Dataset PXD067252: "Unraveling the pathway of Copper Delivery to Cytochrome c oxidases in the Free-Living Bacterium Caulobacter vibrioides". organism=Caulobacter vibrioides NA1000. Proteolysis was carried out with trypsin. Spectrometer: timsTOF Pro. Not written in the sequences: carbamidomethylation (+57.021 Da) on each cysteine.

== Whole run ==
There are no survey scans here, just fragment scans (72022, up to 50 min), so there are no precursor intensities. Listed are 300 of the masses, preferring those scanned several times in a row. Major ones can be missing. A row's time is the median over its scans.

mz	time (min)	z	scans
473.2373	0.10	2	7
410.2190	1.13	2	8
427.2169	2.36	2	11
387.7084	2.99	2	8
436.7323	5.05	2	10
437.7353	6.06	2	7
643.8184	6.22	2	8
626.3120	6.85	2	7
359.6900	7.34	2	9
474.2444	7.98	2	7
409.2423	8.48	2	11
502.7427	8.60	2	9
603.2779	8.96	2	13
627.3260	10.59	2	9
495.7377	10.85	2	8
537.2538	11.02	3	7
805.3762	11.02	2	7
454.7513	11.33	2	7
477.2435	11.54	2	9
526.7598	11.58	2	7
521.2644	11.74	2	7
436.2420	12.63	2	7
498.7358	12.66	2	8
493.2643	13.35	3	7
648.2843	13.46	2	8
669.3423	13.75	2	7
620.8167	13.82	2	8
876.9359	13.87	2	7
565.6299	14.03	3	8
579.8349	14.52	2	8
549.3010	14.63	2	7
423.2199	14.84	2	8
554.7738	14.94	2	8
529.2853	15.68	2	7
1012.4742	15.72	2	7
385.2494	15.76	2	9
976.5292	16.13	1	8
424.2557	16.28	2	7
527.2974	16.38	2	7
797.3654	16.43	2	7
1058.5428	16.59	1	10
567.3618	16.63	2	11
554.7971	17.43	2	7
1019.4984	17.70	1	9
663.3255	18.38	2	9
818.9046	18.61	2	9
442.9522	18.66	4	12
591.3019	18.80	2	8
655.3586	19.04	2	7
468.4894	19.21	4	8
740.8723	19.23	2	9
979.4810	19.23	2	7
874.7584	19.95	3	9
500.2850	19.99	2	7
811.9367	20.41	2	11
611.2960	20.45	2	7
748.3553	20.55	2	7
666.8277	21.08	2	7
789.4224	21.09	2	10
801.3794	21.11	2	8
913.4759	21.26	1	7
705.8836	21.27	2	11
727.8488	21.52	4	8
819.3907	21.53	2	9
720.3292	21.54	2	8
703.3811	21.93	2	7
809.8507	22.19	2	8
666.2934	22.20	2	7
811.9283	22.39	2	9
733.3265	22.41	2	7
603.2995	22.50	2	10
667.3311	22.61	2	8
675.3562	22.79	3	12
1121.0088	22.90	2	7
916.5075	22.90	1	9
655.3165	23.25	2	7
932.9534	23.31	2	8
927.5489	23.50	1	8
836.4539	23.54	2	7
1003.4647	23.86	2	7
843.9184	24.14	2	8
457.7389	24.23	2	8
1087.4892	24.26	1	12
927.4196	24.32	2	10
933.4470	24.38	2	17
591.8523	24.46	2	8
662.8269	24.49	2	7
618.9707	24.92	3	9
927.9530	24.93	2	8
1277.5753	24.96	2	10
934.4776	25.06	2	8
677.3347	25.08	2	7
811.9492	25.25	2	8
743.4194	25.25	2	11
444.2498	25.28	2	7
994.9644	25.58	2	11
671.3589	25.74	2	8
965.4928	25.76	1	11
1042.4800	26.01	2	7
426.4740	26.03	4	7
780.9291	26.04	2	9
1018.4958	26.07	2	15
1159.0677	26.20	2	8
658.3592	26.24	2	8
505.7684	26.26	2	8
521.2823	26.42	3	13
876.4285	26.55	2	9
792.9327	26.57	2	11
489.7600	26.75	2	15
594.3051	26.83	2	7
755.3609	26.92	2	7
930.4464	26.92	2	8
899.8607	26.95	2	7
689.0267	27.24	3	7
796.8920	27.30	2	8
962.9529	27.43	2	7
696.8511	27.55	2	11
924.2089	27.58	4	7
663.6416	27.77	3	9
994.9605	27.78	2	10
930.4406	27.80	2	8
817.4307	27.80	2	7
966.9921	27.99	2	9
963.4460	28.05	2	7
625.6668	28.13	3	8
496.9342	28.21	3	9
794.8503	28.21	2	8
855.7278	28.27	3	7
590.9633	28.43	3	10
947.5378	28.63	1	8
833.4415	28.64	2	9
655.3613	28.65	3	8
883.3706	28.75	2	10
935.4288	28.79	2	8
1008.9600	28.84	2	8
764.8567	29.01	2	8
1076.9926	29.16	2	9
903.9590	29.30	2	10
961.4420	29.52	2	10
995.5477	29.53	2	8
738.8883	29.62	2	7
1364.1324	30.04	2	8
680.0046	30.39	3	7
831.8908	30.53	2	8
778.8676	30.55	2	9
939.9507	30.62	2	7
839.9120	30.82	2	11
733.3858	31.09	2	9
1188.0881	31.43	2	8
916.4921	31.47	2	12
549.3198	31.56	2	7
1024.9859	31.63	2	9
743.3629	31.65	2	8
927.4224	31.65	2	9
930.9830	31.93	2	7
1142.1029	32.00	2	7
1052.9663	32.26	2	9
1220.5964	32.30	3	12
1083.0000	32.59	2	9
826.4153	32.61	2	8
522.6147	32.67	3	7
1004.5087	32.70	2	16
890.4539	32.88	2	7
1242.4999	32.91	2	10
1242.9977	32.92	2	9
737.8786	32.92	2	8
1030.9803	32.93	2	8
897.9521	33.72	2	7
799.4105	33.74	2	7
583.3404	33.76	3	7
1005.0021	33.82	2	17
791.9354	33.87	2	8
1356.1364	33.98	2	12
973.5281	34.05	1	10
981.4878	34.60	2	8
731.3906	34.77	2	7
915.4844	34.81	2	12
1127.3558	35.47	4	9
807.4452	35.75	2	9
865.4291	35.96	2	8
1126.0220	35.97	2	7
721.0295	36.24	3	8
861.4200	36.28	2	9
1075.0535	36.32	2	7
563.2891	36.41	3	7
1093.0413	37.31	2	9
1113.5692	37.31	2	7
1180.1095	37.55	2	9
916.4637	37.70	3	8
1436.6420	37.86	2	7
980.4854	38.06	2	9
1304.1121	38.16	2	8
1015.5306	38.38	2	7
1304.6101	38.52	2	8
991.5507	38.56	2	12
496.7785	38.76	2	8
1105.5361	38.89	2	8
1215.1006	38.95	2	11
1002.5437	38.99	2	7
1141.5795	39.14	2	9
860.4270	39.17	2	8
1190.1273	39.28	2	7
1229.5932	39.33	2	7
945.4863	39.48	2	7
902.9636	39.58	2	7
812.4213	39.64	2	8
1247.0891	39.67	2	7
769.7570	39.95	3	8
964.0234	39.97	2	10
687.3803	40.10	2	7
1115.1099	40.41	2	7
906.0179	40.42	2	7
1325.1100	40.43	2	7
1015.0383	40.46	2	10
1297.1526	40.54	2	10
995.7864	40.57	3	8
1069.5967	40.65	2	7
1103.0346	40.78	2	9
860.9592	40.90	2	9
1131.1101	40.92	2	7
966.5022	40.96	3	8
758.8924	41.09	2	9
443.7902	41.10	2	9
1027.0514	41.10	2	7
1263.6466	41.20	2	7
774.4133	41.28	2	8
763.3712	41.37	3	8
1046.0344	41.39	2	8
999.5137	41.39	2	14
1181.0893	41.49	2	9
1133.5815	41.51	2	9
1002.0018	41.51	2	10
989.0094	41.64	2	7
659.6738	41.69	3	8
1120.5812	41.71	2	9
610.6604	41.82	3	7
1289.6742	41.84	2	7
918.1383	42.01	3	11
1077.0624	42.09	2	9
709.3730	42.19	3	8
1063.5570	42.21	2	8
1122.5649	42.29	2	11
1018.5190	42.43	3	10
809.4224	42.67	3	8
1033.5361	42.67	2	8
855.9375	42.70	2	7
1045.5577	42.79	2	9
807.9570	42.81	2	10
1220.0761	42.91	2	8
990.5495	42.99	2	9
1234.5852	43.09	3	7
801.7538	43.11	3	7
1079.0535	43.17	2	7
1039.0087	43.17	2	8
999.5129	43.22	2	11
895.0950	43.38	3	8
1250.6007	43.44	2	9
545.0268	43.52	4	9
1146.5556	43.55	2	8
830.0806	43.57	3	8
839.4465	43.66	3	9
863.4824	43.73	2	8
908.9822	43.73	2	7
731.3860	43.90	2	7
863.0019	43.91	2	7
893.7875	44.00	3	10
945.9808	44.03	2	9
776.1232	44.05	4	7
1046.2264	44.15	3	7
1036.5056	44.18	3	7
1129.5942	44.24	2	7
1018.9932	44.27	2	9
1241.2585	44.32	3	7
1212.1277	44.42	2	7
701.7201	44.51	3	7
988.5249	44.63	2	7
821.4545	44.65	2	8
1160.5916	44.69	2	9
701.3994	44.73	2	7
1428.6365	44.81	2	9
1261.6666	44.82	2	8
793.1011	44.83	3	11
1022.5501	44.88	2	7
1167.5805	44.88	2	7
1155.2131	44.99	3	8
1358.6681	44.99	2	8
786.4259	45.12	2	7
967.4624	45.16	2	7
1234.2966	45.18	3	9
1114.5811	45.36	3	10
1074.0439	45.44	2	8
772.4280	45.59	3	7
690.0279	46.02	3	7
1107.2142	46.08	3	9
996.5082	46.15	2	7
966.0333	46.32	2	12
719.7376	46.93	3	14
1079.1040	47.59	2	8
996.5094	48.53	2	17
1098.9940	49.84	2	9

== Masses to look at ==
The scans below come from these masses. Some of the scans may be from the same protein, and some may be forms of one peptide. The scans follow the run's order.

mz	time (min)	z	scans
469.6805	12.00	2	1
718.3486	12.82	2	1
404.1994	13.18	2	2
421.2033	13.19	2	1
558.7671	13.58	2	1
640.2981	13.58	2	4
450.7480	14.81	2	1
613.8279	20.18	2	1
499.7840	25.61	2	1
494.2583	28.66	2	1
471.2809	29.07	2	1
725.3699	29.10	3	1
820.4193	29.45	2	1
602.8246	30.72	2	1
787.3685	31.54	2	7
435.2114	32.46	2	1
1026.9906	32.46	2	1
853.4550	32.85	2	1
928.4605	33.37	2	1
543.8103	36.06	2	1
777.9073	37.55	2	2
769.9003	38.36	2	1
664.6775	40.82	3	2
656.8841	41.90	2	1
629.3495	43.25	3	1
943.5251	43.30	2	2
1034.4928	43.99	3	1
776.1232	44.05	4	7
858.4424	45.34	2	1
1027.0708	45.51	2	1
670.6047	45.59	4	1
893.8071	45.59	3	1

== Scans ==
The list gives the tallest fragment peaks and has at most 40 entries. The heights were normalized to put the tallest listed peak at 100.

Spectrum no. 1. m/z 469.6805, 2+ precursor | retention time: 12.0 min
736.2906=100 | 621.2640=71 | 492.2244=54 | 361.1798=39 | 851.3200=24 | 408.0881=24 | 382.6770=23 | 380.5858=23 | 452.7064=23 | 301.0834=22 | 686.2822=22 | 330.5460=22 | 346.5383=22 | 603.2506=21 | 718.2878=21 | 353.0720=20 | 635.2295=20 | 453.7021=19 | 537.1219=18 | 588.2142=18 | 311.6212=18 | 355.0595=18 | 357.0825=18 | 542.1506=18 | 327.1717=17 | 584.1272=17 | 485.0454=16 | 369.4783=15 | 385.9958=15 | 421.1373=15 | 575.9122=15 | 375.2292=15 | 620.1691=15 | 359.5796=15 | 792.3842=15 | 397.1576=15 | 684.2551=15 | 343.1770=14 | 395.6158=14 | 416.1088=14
Best match: SDDEMEGR
Est. probability: 99%
Source protein: Phosphohydrolase, MutT/nudix family protein (CCNA_02354, A0A0H3CBV5)
Assigned peaks:
  736.2906 y6
  621.2640 y5
  492.2244 y4
  361.1798 y3
  851.3200 y7
  603.2506 y5-H2O
  718.2878 y6-H2O
  343.1770 y3-H2O

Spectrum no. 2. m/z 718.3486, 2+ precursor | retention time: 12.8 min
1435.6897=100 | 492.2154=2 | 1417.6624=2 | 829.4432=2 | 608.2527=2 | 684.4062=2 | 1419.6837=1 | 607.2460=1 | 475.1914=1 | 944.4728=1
Best match: RYGDDGKPSGEVR
Est. probability: 60%
Runners-up: another sequence or form [40%]
Source protein: NAD-specific glutamate dehydrogenase GdhZ (gdhZ, A0A0H3C571), if the peptide is right
Assigned peaks:
  1435.6897 p
  492.2154 b4
  829.4432 y8
  607.2460 b5
  475.1914 b4-NH3
  944.4728 y9

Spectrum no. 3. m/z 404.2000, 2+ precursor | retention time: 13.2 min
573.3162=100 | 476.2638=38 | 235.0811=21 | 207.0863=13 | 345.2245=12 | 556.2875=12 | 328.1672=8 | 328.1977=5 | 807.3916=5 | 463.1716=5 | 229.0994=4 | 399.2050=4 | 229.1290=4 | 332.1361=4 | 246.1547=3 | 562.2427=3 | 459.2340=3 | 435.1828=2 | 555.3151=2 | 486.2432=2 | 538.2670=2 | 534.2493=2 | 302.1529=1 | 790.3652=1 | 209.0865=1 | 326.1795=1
Best match: D(-h2o)HPMVAR
Est. probability: 90%
Source protein: NAD-specific glutamate dehydrogenase GdhZ (gdhZ, A0A0H3C571)
Assigned peaks:
  573.3162 y5
  476.2638 y4
  235.0811 b2
  207.0863 a2
  345.2245 y3
  556.2875 y5-NH3
  328.1672 internal PMV
  328.1977 y3-NH3
  807.3916 p
  463.1716 b4
  229.0994 internal PM
  399.2050 internal PMVA
  229.1290 y2-NH3
  332.1361 b3
  246.1547 y2
  562.2427 b5
  459.2340 y4-NH3
  435.1828 a4
  534.2493 a5
  302.1529 internal MVA

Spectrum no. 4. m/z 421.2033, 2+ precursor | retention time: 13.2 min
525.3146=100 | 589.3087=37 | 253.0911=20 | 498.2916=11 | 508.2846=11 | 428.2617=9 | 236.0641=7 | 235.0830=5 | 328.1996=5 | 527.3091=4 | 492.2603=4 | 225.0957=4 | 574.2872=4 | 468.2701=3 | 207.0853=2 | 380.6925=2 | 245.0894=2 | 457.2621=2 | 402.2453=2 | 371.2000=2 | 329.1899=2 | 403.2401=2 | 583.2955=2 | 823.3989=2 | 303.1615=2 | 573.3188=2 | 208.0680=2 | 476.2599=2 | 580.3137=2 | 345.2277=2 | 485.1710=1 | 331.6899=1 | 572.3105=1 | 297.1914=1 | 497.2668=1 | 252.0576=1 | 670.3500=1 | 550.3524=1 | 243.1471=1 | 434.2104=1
Best match: DHPM(ox)VAR
Est. probability: 99%
Source protein: NAD-specific glutamate dehydrogenase GdhZ (gdhZ, A0A0H3C571)
Assigned peaks:
  525.3146 y5-CH4SO
  589.3087 y5
  253.0911 b2
  428.2617 y4-CH4SO
  235.0830 b2-H2O
  328.1996 y3-NH3
  492.2603 y4
  225.0957 a2
  345.2277 y3

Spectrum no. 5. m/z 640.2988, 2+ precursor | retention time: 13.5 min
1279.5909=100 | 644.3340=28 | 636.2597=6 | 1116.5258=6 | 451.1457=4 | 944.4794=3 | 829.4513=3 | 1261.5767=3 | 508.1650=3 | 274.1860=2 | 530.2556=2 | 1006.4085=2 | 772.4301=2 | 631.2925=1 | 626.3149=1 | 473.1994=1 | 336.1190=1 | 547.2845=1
Best match: YGDDGKPSGEVR
Est. probability: 99%
Source protein: NAD-specific glutamate dehydrogenase GdhZ (gdhZ, A0A0H3C571)
Assigned peaks:
  1279.5909 p
  644.3340 y6
  636.2597 b6
  1116.5258 y11
  451.1457 b4
  944.4794 y9
  829.4513 y8
  508.1650 b5
  274.1860 y2
  530.2556 y10^2+
  1006.4085 b10
  772.4301 y7
  631.2925 p-H2O^2+
  336.1190 b3
  547.2845 y5

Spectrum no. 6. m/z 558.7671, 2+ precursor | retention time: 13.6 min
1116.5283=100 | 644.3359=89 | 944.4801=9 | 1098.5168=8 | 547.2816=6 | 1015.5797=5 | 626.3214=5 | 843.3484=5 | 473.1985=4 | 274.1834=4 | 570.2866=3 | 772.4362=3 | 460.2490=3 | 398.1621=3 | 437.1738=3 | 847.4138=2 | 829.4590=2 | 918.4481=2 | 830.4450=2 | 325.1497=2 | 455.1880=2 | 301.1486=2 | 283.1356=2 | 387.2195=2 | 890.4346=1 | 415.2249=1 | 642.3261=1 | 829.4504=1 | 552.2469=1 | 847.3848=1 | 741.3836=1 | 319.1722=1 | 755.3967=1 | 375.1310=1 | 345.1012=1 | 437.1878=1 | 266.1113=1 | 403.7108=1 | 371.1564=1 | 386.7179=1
Compared with scan 5, the neutral mass is about 163.06 Da lighter. Shared peaks include scan 5's y2, y5, y6, y7, y8 and y9. Shifted by that mass: that scan's b5 to 345.1012 (b4 here), b6 to 473.1985 (b5 here), b10 to 843.3484 (b9 here).
Best match: GDDGKPSGEVR
Est. probability: 99%
Source protein: NAD-specific glutamate dehydrogenase GdhZ (gdhZ, A0A0H3C571)
Assigned peaks:
  1116.5283 p
  644.3359 y6
  944.4801 y9
  547.2816 y5
  626.3214 y6-H2O
  843.3484 b9
  473.1985 b5
  274.1834 y2
  772.4362 y7
  460.2490 y4
  455.1880 b5-H2O
  301.1486 internal DGK
  415.2249 y8^2+
  829.4504 y8
  552.2469 b6-H2O
  755.3967 y7-NH3
  345.1012 b4
  371.1564 internal PSGE
  386.7179 y7^2+

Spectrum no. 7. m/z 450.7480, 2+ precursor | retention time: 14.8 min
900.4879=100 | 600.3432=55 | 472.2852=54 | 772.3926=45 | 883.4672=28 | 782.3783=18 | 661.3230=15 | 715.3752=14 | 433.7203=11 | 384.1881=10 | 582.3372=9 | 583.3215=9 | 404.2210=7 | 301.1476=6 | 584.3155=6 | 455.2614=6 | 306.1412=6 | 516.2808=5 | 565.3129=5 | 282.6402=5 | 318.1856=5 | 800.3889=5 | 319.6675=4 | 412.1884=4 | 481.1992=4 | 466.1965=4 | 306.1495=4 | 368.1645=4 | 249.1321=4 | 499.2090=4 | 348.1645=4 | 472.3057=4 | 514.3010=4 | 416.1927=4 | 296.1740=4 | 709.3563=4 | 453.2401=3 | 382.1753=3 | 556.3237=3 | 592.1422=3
Best match: KGDQPTVR
Est. probability: 98%
Source protein: NAD-specific glutamate dehydrogenase GdhZ (gdhZ, A0A0H3C571)
Assigned peaks:
  900.4879 p
  600.3432 y5
  472.2852 y4
  772.3926 y7
  715.3752 y6
  582.3372 y5-H2O
  583.3215 y5-NH3
  301.1476 b3
  455.2614 y4-NH3
  709.3563 b7-NH3

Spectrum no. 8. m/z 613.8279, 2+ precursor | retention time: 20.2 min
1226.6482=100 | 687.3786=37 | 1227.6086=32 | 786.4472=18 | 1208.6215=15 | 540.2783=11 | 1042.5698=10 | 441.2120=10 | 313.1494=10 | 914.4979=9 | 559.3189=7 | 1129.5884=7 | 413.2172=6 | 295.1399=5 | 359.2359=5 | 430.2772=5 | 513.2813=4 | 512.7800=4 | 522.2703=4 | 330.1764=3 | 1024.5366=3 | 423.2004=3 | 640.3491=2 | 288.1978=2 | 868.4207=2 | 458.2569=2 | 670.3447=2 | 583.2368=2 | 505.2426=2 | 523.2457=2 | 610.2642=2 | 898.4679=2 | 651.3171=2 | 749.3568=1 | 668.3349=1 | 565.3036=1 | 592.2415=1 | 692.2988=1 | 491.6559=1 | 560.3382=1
Best match: PSQQVQEAALR
Est. probability: 99%
Source protein: NAD-specific glutamate dehydrogenase GdhZ (gdhZ, A0A0H3C571)
Assigned peaks:
  1226.6482 p
  687.3786 y6
  786.4472 y7
  540.2783 b5
  1042.5698 y9
  441.2120 b4
  313.1494 b3
  914.4979 y8
  559.3189 y5
  1129.5884 y10
  413.2172 a4
  295.1399 b3-H2O
  359.2359 y3
  430.2772 y4
  513.2813 y9-NH3^2+
  512.7800 y9-H2O^2+
  522.2703 b5-H2O
  1024.5366 y9-H2O
  423.2004 b4-H2O
  288.1978 y2
  868.4207 b8
  670.3447 y6-NH3
  523.2457 b5-NH3
  651.3171 b6-NH3
  668.3349 b6
  565.3036 y10^2+

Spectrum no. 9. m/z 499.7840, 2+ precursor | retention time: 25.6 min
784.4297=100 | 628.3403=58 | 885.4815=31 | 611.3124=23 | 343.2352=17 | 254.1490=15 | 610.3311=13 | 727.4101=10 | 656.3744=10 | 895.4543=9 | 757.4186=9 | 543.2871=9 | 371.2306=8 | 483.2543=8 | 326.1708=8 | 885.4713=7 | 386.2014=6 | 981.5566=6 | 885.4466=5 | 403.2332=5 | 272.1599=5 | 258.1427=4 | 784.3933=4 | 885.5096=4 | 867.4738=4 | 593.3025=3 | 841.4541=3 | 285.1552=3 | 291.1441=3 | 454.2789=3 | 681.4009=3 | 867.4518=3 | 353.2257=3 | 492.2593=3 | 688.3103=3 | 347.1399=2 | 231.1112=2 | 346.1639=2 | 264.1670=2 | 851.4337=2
Best match: LTGVQPLDR
Est. probability: 99%
Source protein: NAD(FAD)-utilizing dehydrogenase (CCNA_00674, A0A0H3C4C5)
Assigned peaks:
  784.4297 y7
  628.3403 y5
  885.4815 y8
  611.3124 y5-NH3
  343.2352 a4
  254.1490 b3-H2O
  610.3311 y5-H2O
  727.4101 y6
  371.2306 b4
  483.2543 y4-NH3
  326.1708 internal PLD
  386.2014 y3-NH3
  403.2332 y3
  272.1599 b3
  258.1427 internal TGV
  867.4738 y8-H2O
  285.1552 internal GVQ

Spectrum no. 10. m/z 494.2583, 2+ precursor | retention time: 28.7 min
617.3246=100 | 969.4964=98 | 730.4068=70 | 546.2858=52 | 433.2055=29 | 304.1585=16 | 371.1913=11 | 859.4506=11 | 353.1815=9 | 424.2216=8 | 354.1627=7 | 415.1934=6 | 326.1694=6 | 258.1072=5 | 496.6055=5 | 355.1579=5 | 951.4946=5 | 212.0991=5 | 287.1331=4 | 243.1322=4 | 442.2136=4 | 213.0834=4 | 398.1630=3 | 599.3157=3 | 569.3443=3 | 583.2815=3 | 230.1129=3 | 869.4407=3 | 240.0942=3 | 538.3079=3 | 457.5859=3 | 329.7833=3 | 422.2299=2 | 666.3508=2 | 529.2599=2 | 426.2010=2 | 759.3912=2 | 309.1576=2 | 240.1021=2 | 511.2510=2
Best match: QELALEER
Est. probability: 99%
Source protein: NAD-specific glutamate dehydrogenase GdhZ (gdhZ, A0A0H3C571)
Assigned peaks:
  617.3246 y5
  730.4068 y6
  546.2858 y4
  433.2055 y3
  304.1585 y2
  371.1913 b3
  859.4506 y7
  353.1815 b3-H2O
  424.2216 b4-H2O
  354.1627 b3-NH3
  415.1934 y3-H2O
  258.1072 b2
  287.1331 y2-NH3
  243.1322 internal EL
  599.3157 y5-H2O
  230.1129 a2
  240.0942 b2-H2O
  666.3508 b6-H2O
  529.2599 y4-NH3

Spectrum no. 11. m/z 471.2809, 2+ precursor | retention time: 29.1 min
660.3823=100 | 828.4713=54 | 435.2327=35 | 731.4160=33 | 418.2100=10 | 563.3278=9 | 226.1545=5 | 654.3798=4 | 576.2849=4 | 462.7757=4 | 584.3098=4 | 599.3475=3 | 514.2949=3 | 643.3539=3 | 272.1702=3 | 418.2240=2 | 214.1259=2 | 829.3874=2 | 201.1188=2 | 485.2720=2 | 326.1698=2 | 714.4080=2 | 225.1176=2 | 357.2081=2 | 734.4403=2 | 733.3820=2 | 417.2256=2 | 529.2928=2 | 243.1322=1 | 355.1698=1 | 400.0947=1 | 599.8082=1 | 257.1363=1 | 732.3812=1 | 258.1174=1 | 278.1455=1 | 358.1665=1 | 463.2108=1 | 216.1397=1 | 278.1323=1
Best match: LPAPKPYR
Est. probability: 99%
Source protein: NAD-specific glutamate dehydrogenase GdhZ (gdhZ, A0A0H3C571)
Assigned peaks:
  660.3823 y5
  828.4713 y7
  435.2327 y3
  731.4160 y6
  418.2100 y3-NH3
  563.3278 y4
  226.1545 internal PK
  643.3539 y5-NH3
  417.2256 y3-H2O

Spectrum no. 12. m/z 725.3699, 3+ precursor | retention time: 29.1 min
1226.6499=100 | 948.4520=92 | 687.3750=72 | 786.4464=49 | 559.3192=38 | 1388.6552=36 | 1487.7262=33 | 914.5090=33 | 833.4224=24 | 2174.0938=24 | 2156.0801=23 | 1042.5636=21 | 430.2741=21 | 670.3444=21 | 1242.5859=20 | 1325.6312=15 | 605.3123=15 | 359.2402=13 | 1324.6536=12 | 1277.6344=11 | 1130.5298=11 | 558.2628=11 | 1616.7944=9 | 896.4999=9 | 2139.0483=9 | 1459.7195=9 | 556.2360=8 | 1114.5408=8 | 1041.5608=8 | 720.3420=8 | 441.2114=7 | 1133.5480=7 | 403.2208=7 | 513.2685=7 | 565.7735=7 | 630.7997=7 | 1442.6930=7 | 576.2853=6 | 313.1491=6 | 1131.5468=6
Compared with scan 8, the neutral mass is about 947.45 Da heavier. The peaks in common include that scan's y3, y4, y5, y6, y7, y8 and y9. Moved by the same mass: scan 8's b4 to 1388.6552 (b12 here), b5 to 1487.7262 (b13 here).
Best match: YRQQSGLDPSQQVQEAALR
Est. probability: 99%
Source protein: NAD-specific glutamate dehydrogenase GdhZ (gdhZ, A0A0H3C571)
Assigned peaks:
  1226.6499 y11
  948.4520 b8
  687.3750 y6
  786.4464 y7
  559.3192 y5
  1388.6552 b12
  1487.7262 b13
  914.5090 y8
  833.4224 b7
  2174.0938 p
  1042.5636 y9
  430.2741 y4
  670.3444 y6-NH3
  1242.5859 b11-H2O
  605.3123 y11-NH3^2+
  359.2402 y3
  1324.6536 y12-NH3
  558.2628 b10-NH3^2+
  896.4999 y8-H2O
  1459.7195 a13
  720.3420 b6
  441.2114 internal PSQQ
  513.2685 y9-NH3^2+
  630.7997 b11^2+
  576.2853 b4
  313.1491 internal PSQ

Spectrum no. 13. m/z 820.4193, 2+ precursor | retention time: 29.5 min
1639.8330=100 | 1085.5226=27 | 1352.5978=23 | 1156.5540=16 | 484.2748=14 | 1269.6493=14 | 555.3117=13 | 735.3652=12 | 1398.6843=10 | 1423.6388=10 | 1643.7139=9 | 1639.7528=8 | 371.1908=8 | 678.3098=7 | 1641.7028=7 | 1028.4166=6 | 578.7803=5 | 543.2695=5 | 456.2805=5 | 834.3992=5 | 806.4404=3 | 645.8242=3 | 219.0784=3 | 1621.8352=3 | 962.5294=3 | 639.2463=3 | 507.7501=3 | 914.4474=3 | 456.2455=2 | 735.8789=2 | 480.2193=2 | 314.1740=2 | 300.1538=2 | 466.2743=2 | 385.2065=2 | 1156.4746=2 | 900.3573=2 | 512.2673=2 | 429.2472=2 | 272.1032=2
Best match: AVAELAAT(-h2o)PGVTSEEGR
Est. probability: 85%
Runners-up: another sequence or form [15%]
Source protein: NAD-specific glutamate dehydrogenase GdhZ (gdhZ, A0A0H3C571)
Assigned peaks:
  1639.8330 p
  1085.5226 y11
  1156.5540 y12
  484.2748 b5
  1269.6493 y13
  555.3117 b6
  735.3652 y15^2+
  1398.6843 y14
  371.1908 b4
  678.3098 y6
  578.7803 y12^2+
  543.2695 y11^2+
  456.2805 a5
  834.3992 y8
  806.4404 b9
  962.5294 b11
  507.7501 y10^2+
  300.1538 internal VAE
  466.2743 b5-H2O
  385.2065 internal AELA

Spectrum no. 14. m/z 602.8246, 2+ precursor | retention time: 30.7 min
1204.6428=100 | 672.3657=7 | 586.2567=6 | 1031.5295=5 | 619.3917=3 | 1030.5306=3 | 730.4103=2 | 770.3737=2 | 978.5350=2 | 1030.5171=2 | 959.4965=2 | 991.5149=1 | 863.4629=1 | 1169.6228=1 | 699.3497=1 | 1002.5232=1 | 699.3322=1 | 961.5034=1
Best match: GRQEDLAFLR
Est. probability: 90%
Source protein: NAD-specific glutamate dehydrogenase GdhZ (gdhZ, A0A0H3C571)
Assigned peaks:
  1204.6428 p
  586.2567 b5
  619.3917 y5
  1030.5306 b9
  770.3737 b7
  991.5149 y8
  863.4629 y7
  699.3497 b6

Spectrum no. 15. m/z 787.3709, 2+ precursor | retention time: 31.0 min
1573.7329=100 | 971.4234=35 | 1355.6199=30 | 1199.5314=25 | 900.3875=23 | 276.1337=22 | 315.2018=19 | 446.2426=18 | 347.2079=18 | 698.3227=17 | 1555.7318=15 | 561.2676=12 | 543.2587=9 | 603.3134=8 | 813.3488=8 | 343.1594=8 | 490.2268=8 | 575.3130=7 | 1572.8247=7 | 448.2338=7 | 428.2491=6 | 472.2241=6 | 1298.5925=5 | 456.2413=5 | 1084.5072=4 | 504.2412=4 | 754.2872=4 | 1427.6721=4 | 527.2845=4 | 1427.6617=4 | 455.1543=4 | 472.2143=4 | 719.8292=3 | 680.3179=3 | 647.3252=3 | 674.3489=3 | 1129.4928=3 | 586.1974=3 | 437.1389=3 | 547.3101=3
Best match: FAGVDLASDHDMPAK
Est. probability: 99%
Source protein: Phosphohydrolase, MutT/nudix family protein (CCNA_02354, A0A0H3CBV5)
Assigned peaks:
  1573.7329 p
  971.4234 y9
  1355.6199 y13
  1199.5314 y11
  900.3875 y8
  276.1337 b3
  315.2018 y3
  446.2426 y4
  698.3227 y6
  561.2676 y5
  543.2587 y5-H2O
  603.3134 b6
  813.3488 y7
  343.1594 internal AGVD
  490.2268 b5
  575.3130 a6
  1298.5925 y12
  1084.5072 y10
  455.1543 internal SDHD
  472.2143 b5-H2O
  680.3179 y6-H2O
  674.3489 b7

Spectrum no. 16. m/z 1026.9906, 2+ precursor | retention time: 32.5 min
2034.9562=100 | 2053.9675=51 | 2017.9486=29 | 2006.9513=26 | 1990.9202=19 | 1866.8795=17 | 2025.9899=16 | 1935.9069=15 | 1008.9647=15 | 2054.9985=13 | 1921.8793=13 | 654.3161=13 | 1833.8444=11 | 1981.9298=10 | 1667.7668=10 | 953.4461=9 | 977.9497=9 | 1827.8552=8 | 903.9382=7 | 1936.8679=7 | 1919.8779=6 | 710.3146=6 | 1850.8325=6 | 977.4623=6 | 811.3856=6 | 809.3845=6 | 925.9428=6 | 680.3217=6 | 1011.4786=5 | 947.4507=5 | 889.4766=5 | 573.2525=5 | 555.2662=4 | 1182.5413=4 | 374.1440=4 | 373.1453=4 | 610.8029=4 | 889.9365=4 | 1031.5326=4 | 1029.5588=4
Best match: no reliable match

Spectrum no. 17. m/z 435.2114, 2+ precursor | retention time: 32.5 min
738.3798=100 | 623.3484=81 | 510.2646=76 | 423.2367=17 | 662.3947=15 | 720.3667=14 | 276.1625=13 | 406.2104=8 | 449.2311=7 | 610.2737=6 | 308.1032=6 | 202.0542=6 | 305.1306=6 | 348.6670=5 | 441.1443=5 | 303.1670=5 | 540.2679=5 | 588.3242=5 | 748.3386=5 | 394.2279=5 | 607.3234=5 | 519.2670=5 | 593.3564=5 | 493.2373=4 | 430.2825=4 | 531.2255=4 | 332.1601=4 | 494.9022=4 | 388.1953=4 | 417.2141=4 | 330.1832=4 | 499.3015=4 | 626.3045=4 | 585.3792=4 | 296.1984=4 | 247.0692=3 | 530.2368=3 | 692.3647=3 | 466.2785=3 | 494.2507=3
Best match: MDLSFTR
Est. probability: 99%
Source protein: Type 1 capsular polysaccharide biosynthesis protein J (CCNA_00433, A0A0H3C5W2)
Assigned peaks:
  738.3798 y6
  623.3484 y5
  510.2646 y4
  423.2367 y3
  720.3667 y6-H2O
  276.1625 y2
  406.2104 y3-NH3
  493.2373 y4-NH3
  332.1601 a3

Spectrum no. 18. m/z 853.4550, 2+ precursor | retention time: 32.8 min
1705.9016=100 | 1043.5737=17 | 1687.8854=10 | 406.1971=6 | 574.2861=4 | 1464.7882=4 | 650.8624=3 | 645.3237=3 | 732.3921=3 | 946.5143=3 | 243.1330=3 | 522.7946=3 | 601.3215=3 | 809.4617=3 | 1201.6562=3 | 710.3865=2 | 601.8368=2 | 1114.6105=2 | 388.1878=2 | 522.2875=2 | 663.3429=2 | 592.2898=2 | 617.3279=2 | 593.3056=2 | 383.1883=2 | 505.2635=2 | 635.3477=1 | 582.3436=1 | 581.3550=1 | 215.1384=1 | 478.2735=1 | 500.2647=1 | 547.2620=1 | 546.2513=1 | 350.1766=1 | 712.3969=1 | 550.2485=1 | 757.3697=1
Best match: EIYVSAPHVEGVHLR
Est. probability: 99%
Source protein: NAD-specific glutamate dehydrogenase GdhZ (gdhZ, A0A0H3C571)
Assigned peaks:
  1705.9016 p
  1043.5737 y9
  406.1971 b3
  574.2861 b5-H2O
  650.8624 y12^2+
  645.3237 b6-H2O
  732.3921 y13^2+
  946.5143 y8
  243.1330 b2
  601.3215 y11^2+
  809.4617 y7
  1201.6562 y11
  710.3865 y6
  1114.6105 y10
  388.1878 b3-H2O
  522.2875 y9^2+
  663.3429 b6
  592.2898 b5
  505.2635 b4
  581.3550 y5
  215.1384 a2

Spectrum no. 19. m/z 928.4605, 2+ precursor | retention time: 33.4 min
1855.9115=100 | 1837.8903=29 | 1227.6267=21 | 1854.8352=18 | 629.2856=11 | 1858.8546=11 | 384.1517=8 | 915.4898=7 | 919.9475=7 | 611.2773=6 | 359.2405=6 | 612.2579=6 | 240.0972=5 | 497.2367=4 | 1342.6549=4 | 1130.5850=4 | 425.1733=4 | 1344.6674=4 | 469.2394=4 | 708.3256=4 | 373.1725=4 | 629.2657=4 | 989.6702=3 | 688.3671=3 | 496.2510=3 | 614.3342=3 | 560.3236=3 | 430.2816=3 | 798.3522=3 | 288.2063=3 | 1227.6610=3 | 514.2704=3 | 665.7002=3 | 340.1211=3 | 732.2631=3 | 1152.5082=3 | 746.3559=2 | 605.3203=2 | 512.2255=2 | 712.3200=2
Against scan 8, the neutral mass is about 629.27 Da heavier. The peaks in common include scan 8's y2, y3 and y4.
Best match: QQSGLDPSQQVQ(deam)EAALR
Est. probability: 80%
Runners-up: QQSGLDPSQQ(deam)VQEAALR [15%]
Source protein: NAD-specific glutamate dehydrogenase GdhZ (gdhZ, A0A0H3C571)
Assigned peaks, assuming the first:
  1855.9115 p
  1227.6267 y11
  629.2856 b6
  384.1517 b4-NH3
  915.4898 y8
  919.9475 p-NH3^2+
  611.2773 b6-H2O
  359.2405 y3
  612.2579 b6-NH3
  240.0972 b2-NH3
  497.2367 b5-NH3
  1342.6549 y12
  1130.5850 y10
  708.3256 b7-H2O
  373.1725 internal SGLD
  688.3671 y6
  496.2510 b5-H2O
  430.2816 y4
  288.2063 y2
  514.2704 b5
  605.3203 y11-H2O^2+

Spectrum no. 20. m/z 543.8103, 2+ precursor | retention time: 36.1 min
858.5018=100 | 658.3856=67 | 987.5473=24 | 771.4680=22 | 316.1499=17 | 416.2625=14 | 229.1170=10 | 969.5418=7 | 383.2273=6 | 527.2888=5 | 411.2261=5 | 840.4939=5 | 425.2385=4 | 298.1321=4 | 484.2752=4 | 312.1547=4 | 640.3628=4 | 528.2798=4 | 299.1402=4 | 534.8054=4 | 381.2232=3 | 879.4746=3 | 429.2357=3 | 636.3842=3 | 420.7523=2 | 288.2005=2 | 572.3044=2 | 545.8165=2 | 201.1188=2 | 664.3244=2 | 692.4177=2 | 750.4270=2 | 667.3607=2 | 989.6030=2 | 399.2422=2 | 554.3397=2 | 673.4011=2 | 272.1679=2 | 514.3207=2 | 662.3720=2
Best match: VESLLEQIR
Est. probability: 99%
Source protein: NAD-specific glutamate dehydrogenase GdhZ (gdhZ, A0A0H3C571)
Assigned peaks:
  858.5018 y7
  658.3856 y5
  987.5473 y8
  771.4680 y6
  316.1499 b3
  416.2625 y3
  229.1170 b2
  969.5418 y8-H2O
  527.2888 y4-H2O
  411.2261 b4-H2O
  840.4939 y7-H2O
  484.2752 internal LLEQ
  528.2798 y4-NH3
  534.8054 p-H2O^2+
  429.2357 b4
  420.7523 y7-H2O^2+
  288.2005 y2

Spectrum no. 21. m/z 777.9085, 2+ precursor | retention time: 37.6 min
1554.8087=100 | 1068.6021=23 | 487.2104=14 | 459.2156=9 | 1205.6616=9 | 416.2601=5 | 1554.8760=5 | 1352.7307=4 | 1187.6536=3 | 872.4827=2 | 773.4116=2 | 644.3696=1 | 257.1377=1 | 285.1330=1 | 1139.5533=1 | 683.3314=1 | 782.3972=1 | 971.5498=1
Best match: AMFHPVVEIDGIAR
Est. probability: 99%
Source protein: NAD-specific glutamate dehydrogenase GdhZ (gdhZ, A0A0H3C571)
Assigned peaks:
  1554.8087 p
  1068.6021 y10
  487.2104 b4
  459.2156 a4
  1205.6616 y11
  416.2601 y4
  1352.7307 y12
  1187.6536 y11-H2O
  872.4827 y8
  773.4116 y7
  644.3696 y6
  1139.5533 b10
  683.3314 b6
  782.3972 b7
  971.5498 y9

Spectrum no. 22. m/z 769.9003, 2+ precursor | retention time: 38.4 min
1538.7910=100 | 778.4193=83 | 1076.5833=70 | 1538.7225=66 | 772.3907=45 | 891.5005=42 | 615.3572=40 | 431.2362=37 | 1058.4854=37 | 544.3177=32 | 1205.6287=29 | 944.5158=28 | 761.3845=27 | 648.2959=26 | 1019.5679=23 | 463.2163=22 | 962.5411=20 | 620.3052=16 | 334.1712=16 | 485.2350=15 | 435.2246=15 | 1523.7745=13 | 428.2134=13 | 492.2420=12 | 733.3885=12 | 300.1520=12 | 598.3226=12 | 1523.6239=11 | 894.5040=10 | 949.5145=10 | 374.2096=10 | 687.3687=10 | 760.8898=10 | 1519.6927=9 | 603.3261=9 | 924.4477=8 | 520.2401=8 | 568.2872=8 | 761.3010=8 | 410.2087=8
Best match: YGLEGGAIYALGGAAR
Est. probability: 99%
Source protein: NAD(FAD)-utilizing dehydrogenase (CCNA_00674, A0A0H3C4C5)
Assigned peaks:
  1538.7910 p
  778.4193 y8
  1076.5833 y12
  891.5005 y9
  615.3572 y7
  431.2362 y5
  544.3177 y6
  1205.6287 y13
  761.3845 b8
  648.2959 b7
  1019.5679 y11
  463.2163 b4
  962.5411 y10
  620.3052 a7
  334.1712 b3
  435.2246 a4
  492.2420 a5
  733.3885 a8
  598.3226 y7-NH3
  374.2096 y4
  760.8898 p-H2O^2+
  603.3261 y13^2+
  924.4477 b9
  520.2401 b5

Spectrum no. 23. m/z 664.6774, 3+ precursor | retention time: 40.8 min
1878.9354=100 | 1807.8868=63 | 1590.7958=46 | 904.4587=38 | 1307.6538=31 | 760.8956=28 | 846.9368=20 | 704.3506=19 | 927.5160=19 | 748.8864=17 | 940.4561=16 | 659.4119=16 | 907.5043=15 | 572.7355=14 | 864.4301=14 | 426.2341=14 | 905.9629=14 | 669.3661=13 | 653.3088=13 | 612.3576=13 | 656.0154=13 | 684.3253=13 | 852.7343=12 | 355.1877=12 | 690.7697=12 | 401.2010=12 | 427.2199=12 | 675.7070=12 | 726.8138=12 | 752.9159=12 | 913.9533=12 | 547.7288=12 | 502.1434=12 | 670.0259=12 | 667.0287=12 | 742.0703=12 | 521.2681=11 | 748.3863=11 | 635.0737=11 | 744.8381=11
Best match: IADTALTWEDRFEAVVR
Est. probability: 90%
Source protein: NAD-specific glutamate dehydrogenase GdhZ (gdhZ, A0A0H3C571)
Assigned peaks:
  1878.9354 y16
  1807.8868 y15
  904.4587 y15^2+
  760.8956 y12^2+
  846.9368 y14^2+
  704.3506 y11^2+
  401.2010 b4

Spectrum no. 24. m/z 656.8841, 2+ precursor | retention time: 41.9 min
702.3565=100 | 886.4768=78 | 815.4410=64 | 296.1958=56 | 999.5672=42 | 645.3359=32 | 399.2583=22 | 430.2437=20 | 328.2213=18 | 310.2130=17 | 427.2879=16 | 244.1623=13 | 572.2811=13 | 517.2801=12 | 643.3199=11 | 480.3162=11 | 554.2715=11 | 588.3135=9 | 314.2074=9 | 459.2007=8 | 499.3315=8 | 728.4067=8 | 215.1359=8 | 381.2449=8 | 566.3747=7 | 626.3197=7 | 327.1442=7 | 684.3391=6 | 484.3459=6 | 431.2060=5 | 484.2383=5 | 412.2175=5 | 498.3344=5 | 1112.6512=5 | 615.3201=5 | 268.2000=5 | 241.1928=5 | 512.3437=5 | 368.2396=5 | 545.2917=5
Best match: VTILALGGASWPK
Est. probability: 99%
Source protein: NAD(FAD)-utilizing dehydrogenase (CCNA_00674, A0A0H3C4C5)
Assigned peaks:
  702.3565 y7
  886.4768 y9
  815.4410 y8
  296.1958 b3-H2O
  999.5672 y10
  645.3359 y6
  399.2583 internal TILA
  430.2437 y3
  328.2213 internal TIL
  310.2130 internal TIL-H2O
  427.2879 b4
  244.1623 y2
  517.2801 y4
  480.3162 b5-H2O
  588.3135 y5
  314.2074 b3
  684.3391 y7-H2O
  498.3344 b5
  1112.6512 y11

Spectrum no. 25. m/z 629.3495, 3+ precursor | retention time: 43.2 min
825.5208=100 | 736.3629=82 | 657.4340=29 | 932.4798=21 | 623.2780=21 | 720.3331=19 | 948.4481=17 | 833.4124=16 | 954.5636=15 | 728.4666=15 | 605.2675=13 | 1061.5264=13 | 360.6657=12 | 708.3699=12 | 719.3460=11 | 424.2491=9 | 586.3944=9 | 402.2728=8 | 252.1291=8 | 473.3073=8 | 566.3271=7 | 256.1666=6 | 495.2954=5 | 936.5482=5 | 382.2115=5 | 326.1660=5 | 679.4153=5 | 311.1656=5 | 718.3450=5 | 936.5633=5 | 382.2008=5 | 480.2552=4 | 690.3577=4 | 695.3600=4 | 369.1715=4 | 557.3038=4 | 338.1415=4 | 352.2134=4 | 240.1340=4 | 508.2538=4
Best match: EAHGLDLPVEPAALAAAIK
Est. probability: 99%
Source protein: NAD(FAD)-utilizing dehydrogenase (CCNA_00674, A0A0H3C4C5)
Assigned peaks:
  825.5208 y9
  736.3629 b7
  657.4340 y7
  932.4798 b9
  623.2780 b6
  833.4124 b8
  954.5636 y10
  728.4666 y8
  605.2675 b6-H2O
  1061.5264 b10
  708.3699 a7
  586.3944 y6
  402.2728 y4
  473.3073 y5
  256.1666 internal AAL
  495.2954 internal PAALAA
  936.5482 y10-H2O
  718.3450 b7-H2O
  480.2552 a5
  338.1415 b3
  240.1340 internal PAA
  508.2538 b5

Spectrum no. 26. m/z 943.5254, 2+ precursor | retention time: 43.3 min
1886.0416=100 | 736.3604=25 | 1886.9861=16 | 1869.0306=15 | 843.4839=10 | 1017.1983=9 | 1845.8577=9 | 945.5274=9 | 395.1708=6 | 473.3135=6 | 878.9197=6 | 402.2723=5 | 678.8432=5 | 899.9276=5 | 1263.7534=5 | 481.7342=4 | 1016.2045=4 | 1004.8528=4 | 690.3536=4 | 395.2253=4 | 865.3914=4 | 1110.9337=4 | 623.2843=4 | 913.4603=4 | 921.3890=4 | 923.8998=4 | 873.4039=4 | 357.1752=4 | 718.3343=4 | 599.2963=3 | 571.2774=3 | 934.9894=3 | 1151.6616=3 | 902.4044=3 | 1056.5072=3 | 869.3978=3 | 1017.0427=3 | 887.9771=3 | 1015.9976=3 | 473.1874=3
Same neutral mass as scan 25, in a different charge state and at about the same time. The peaks in common include scan 25's b6, b7, y4 and y5.
Best match: EAHGLDLPVEPAALAAAIK
Est. probability: 90%
Source protein: NAD(FAD)-utilizing dehydrogenase (CCNA_00674, A0A0H3C4C5)
Assigned peaks:
  1886.0416 p
  736.3604 b7
  843.4839 y17^2+
  395.1708 b4
  473.3135 y5
  402.2723 y4
  1263.7534 y13
  623.2843 b6

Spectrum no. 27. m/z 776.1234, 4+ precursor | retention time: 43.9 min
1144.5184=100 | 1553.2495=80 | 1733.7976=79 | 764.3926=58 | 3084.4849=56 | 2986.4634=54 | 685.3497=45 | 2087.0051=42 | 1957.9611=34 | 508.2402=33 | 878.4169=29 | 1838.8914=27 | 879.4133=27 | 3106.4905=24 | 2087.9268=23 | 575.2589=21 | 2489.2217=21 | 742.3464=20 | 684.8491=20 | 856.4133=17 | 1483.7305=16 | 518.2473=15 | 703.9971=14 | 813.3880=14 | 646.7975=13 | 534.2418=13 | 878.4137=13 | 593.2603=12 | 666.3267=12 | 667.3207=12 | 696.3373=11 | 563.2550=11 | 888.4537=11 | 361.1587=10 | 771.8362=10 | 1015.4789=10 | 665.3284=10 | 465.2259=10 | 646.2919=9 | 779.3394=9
Best match: DGPHSVWVHEFVLDDPAGEHIVFDEVR
Est. probability: 99%
Source protein: NAD-specific glutamate dehydrogenase GdhZ (gdhZ, A0A0H3C571)
Assigned peaks:
  1144.5184 b10
  1733.7976 b15
  764.3926 y6
  2986.4634 y26
  2087.0051 y18
  1957.9611 y17
  508.2402 b9^2+
  878.4169 b8
  879.4133 b8 isotope
  2087.9268 b19
  575.2589 b6-H2O
  742.3464 b20^3+
  684.8491 y12^2+
  856.4133 y15^2+
  1483.7305 y13
  518.2473 y4
  646.7975 b11^2+ isotope
  593.2603 b6
  696.3373 y18^3+
  1015.4789 b9
  665.3284 y5
  646.2919 b11^2+
  779.3394 b7

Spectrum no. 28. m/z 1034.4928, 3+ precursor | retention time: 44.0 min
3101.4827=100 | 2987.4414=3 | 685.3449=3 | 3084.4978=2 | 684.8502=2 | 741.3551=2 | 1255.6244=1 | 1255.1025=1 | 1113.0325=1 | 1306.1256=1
Best match: DGPHSVWVHEFVLDDPAGEHIVFDEVR
Est. probability: 60%
Runners-up: another sequence or form [40%]
Source protein: NAD-specific glutamate dehydrogenase GdhZ (gdhZ, A0A0H3C571), if the peptide is right
Assigned peaks:
  3101.4827 p
  684.8502 y12^2+
  1255.1025 y21^2+

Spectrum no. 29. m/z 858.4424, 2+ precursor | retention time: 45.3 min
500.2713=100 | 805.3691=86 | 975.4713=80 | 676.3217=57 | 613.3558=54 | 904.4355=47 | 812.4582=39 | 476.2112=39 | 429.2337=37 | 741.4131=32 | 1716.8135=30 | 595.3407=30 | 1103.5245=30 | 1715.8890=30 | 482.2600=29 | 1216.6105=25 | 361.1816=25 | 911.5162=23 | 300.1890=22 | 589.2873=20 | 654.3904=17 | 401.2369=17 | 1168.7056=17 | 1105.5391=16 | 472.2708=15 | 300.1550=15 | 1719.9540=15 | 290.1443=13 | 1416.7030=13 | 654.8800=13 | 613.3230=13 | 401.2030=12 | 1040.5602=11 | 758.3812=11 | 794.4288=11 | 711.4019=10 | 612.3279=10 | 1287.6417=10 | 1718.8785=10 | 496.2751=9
Best match: SIVEALQAVESLDADR
Est. probability: 99%
Source protein: NAD-specific glutamate dehydrogenase GdhZ (gdhZ, A0A0H3C571)
Assigned peaks:
  500.2713 b5
  805.3691 y7
  975.4713 y9
  676.3217 y6
  613.3558 b6
  904.4355 y8
  812.4582 b8
  476.2112 y4
  429.2337 b4
  741.4131 b7
  595.3407 b6-H2O
  1103.5245 y10
  482.2600 b5-H2O
  1216.6105 y11
  361.1816 y3
  911.5162 b9
  300.1890 b3
  589.2873 y5
  401.2369 a4
  300.1550 internal VEA
  290.1443 y2
  1416.7030 y13
  1040.5602 b10
  758.3812 y14^2+
  794.4288 b8-H2O
  1287.6417 y12

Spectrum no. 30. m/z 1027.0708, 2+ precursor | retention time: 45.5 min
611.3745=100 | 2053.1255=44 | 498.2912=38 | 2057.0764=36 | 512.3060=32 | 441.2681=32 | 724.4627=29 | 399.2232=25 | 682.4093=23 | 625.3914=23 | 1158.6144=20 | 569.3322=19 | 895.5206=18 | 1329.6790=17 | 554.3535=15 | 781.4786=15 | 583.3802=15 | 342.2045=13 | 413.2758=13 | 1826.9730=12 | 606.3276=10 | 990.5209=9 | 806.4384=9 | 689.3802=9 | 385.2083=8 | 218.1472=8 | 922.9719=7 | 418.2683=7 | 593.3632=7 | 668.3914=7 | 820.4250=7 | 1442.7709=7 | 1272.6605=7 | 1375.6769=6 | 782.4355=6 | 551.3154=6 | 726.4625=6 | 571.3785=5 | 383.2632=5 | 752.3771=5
Best match: ILDVAVIGGGPAGLMAAETVAK
Est. probability: 50%
Runners-up: LLDVAVIGGGPAGLMAAETVAK [50%]
Source protein: NAD(FAD)-utilizing dehydrogenase (CCNA_00674, A0A0H3C4C5)
Assigned peaks, assuming the first:
  611.3745 b6
  2053.1255 p
  512.3060 b5
  441.2681 b4
  724.4627 b7
  399.2232 internal LDVA
  1158.6144 y12
  895.5206 b10
  1329.6790 y15
  781.4786 b8
  583.3802 a6
  342.2045 b3
  413.2758 a4
  1826.9730 y20
  990.5209 y10
  689.3802 y7
  385.2083 internal DVAV
  218.1472 y2
  418.2683 y4
  593.3632 b6-H2O
  820.4250 y8
  1442.7709 y16
  1272.6605 y14
  383.2632 internal VAVI

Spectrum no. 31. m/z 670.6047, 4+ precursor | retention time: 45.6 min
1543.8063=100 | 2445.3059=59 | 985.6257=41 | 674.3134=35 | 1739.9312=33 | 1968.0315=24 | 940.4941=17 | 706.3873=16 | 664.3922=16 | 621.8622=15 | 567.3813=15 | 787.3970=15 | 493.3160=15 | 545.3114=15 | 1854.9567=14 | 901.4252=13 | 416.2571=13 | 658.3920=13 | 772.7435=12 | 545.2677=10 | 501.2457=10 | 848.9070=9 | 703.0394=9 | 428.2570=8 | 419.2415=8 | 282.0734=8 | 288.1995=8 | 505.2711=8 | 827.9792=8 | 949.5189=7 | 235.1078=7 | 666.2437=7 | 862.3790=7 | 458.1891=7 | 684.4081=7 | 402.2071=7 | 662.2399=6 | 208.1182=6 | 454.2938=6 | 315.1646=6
Relative to scan 20, the neutral mass is about 1592.78 Da heavier. The peaks in common include scan 20's y2, y3 and y5.
Best match: SFIQVHLDPVGEDRVESLLEQIR
Est. probability: 90%
Source protein: NAD-specific glutamate dehydrogenase GdhZ (gdhZ, A0A0H3C571)
Assigned peaks:
  1543.8063 y13
  2445.3059 y21
  1739.9312 y15
  1968.0315 y17
  940.4941 b8
  621.8622 y10^2+
  545.3114 y4
  1854.9567 y16
  416.2571 y3
  658.3920 y5
  288.1995 y2
  235.1078 b2

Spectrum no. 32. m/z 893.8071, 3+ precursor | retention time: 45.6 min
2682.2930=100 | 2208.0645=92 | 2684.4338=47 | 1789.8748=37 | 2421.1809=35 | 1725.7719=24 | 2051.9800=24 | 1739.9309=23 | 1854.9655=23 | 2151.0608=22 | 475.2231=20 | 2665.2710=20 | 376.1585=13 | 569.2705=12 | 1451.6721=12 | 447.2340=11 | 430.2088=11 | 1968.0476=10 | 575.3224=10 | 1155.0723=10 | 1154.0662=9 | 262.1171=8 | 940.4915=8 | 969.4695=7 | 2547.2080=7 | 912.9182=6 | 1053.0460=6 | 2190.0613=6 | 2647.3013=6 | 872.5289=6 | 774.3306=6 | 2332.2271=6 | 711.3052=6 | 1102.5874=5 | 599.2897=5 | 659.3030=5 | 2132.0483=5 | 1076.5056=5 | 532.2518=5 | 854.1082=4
The same neutral mass as scan 31, at another charge and at about the same time. The peaks in common include that scan's b8, y15, y16 and y17.
Best match: SFIQVHLDPVGEDRVESLLEQIR
Est. probability: 90%
Source protein: NAD-specific glutamate dehydrogenase GdhZ (gdhZ, A0A0H3C571)
Assigned peaks:
  1739.9309 y15
  1854.9655 y16
  1968.0476 y17
  575.3224 b5
  940.4915 b8
  1053.0460 y18^2+
  2332.2271 y20
  1102.5874 y19^2+
Further peaks fit a co-eluting peptide: FNNVGVNLVWSHLDDVVDDNPASR, charge 3, m/z 894.77; its peaks: b2 262.1171, b5 532.2518, y18 2051.9800, y19 2151.0608, y20 2208.0645, y22 2421.1809

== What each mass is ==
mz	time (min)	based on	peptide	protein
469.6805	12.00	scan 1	SDDEMEGR	Phosphohydrolase, MutT/nudix family protein (A0A0H3CBV5)
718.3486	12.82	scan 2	RYGDDGKPSGEVR (uncertain)	gdhZ, if the peptide is right
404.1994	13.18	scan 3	D(-h2o)HPMVAR	gdhZ
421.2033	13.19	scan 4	DHPM(ox)VAR	gdhZ
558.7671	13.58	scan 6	GDDGKPSGEVR	gdhZ
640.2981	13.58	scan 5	YGDDGKPSGEVR	gdhZ
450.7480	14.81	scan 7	KGDQPTVR	gdhZ
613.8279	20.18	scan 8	PSQQVQEAALR	gdhZ
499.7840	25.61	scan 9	LTGVQPLDR	NAD(FAD)-utilizing dehydrogenase (A0A0H3C4C5)
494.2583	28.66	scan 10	QELALEER	gdhZ
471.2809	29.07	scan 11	LPAPKPYR	gdhZ
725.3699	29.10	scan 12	YRQQSGLDPSQQVQEAALR	gdhZ
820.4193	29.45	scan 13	AVAELAAT(-h2o)PGVTSEEGR	gdhZ
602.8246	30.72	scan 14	GRQEDLAFLR	gdhZ
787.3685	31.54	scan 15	FAGVDLASDHDMPAK	Phosphohydrolase, MutT/nudix family protein (A0A0H3CBV5)
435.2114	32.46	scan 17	MDLSFTR	Type 1 capsular polysaccharide biosynthesis protein J (A0A0H3C5W2)
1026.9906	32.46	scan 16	unknown	-
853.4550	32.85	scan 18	EIYVSAPHVEGVHLR	gdhZ
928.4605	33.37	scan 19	QQSGLDPSQQVQ(deam)EAALR (site uncertain)	gdhZ
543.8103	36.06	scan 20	VESLLEQIR	gdhZ
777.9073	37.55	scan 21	AMFHPVVEIDGIAR	gdhZ
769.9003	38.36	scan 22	YGLEGGAIYALGGAAR	NAD(FAD)-utilizing dehydrogenase (A0A0H3C4C5)
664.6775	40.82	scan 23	IADTALTWEDRFEAVVR	gdhZ
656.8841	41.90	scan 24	VTILALGGASWPK	NAD(FAD)-utilizing dehydrogenase (A0A0H3C4C5)
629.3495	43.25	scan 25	EAHGLDLPVEPAALAAAIK	NAD(FAD)-utilizing dehydrogenase (A0A0H3C4C5)
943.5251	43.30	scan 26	EAHGLDLPVEPAALAAAIK	NAD(FAD)-utilizing dehydrogenase (A0A0H3C4C5)
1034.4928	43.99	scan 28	DGPHSVWVHEFVLDDPAGEHIVFDEVR (uncertain)	gdhZ, if the peptide is right
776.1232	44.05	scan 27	DGPHSVWVHEFVLDDPAGEHIVFDEVR	gdhZ
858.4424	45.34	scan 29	SIVEALQAVESLDADR	gdhZ
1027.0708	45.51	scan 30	ILDVAVIGGGPAGLMAAETVAK (I or L uncertain)	NAD(FAD)-utilizing dehydrogenase (A0A0H3C4C5)
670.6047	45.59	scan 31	SFIQVHLDPVGEDRVESLLEQIR	gdhZ
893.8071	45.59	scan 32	SFIQVHLDPVGEDRVESLLEQIR	gdhZ

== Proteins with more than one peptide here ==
- Scans 1 and 15: 2 peptides of Phosphohydrolase, MutT/nudix family protein (CCNA_02354, A0A0H3CBV5). These scans cover residues 7-14 and 148-162 of its 187 residues.
- Scans 3, 4, 5, 6, 7, 8, 10, 11, 12, 13, 14, 18, 19, 20, 21, 23, 27, 29, 31 and 32: 18 peptides of NAD-specific glutamate dehydrogenase GdhZ (gdhZ, A0A0H3C571). These scans cover residues 25-32, 70-77, 118-154, 177-201, 298-309, 470-486, 591-617, 660-685, 716-731 and 773-795 of its 1607 residues. Scans 2 and 28 may belong here too.
- Scans 9, 22, 24, 25, 26 and 30: 5 peptides of NAD(FAD)-utilizing dehydrogenase (CCNA_00674, A0A0H3C4C5). These scans cover residues 18-39, 173-185, 251-266, 322-340 and 346-354 of its 415 residues.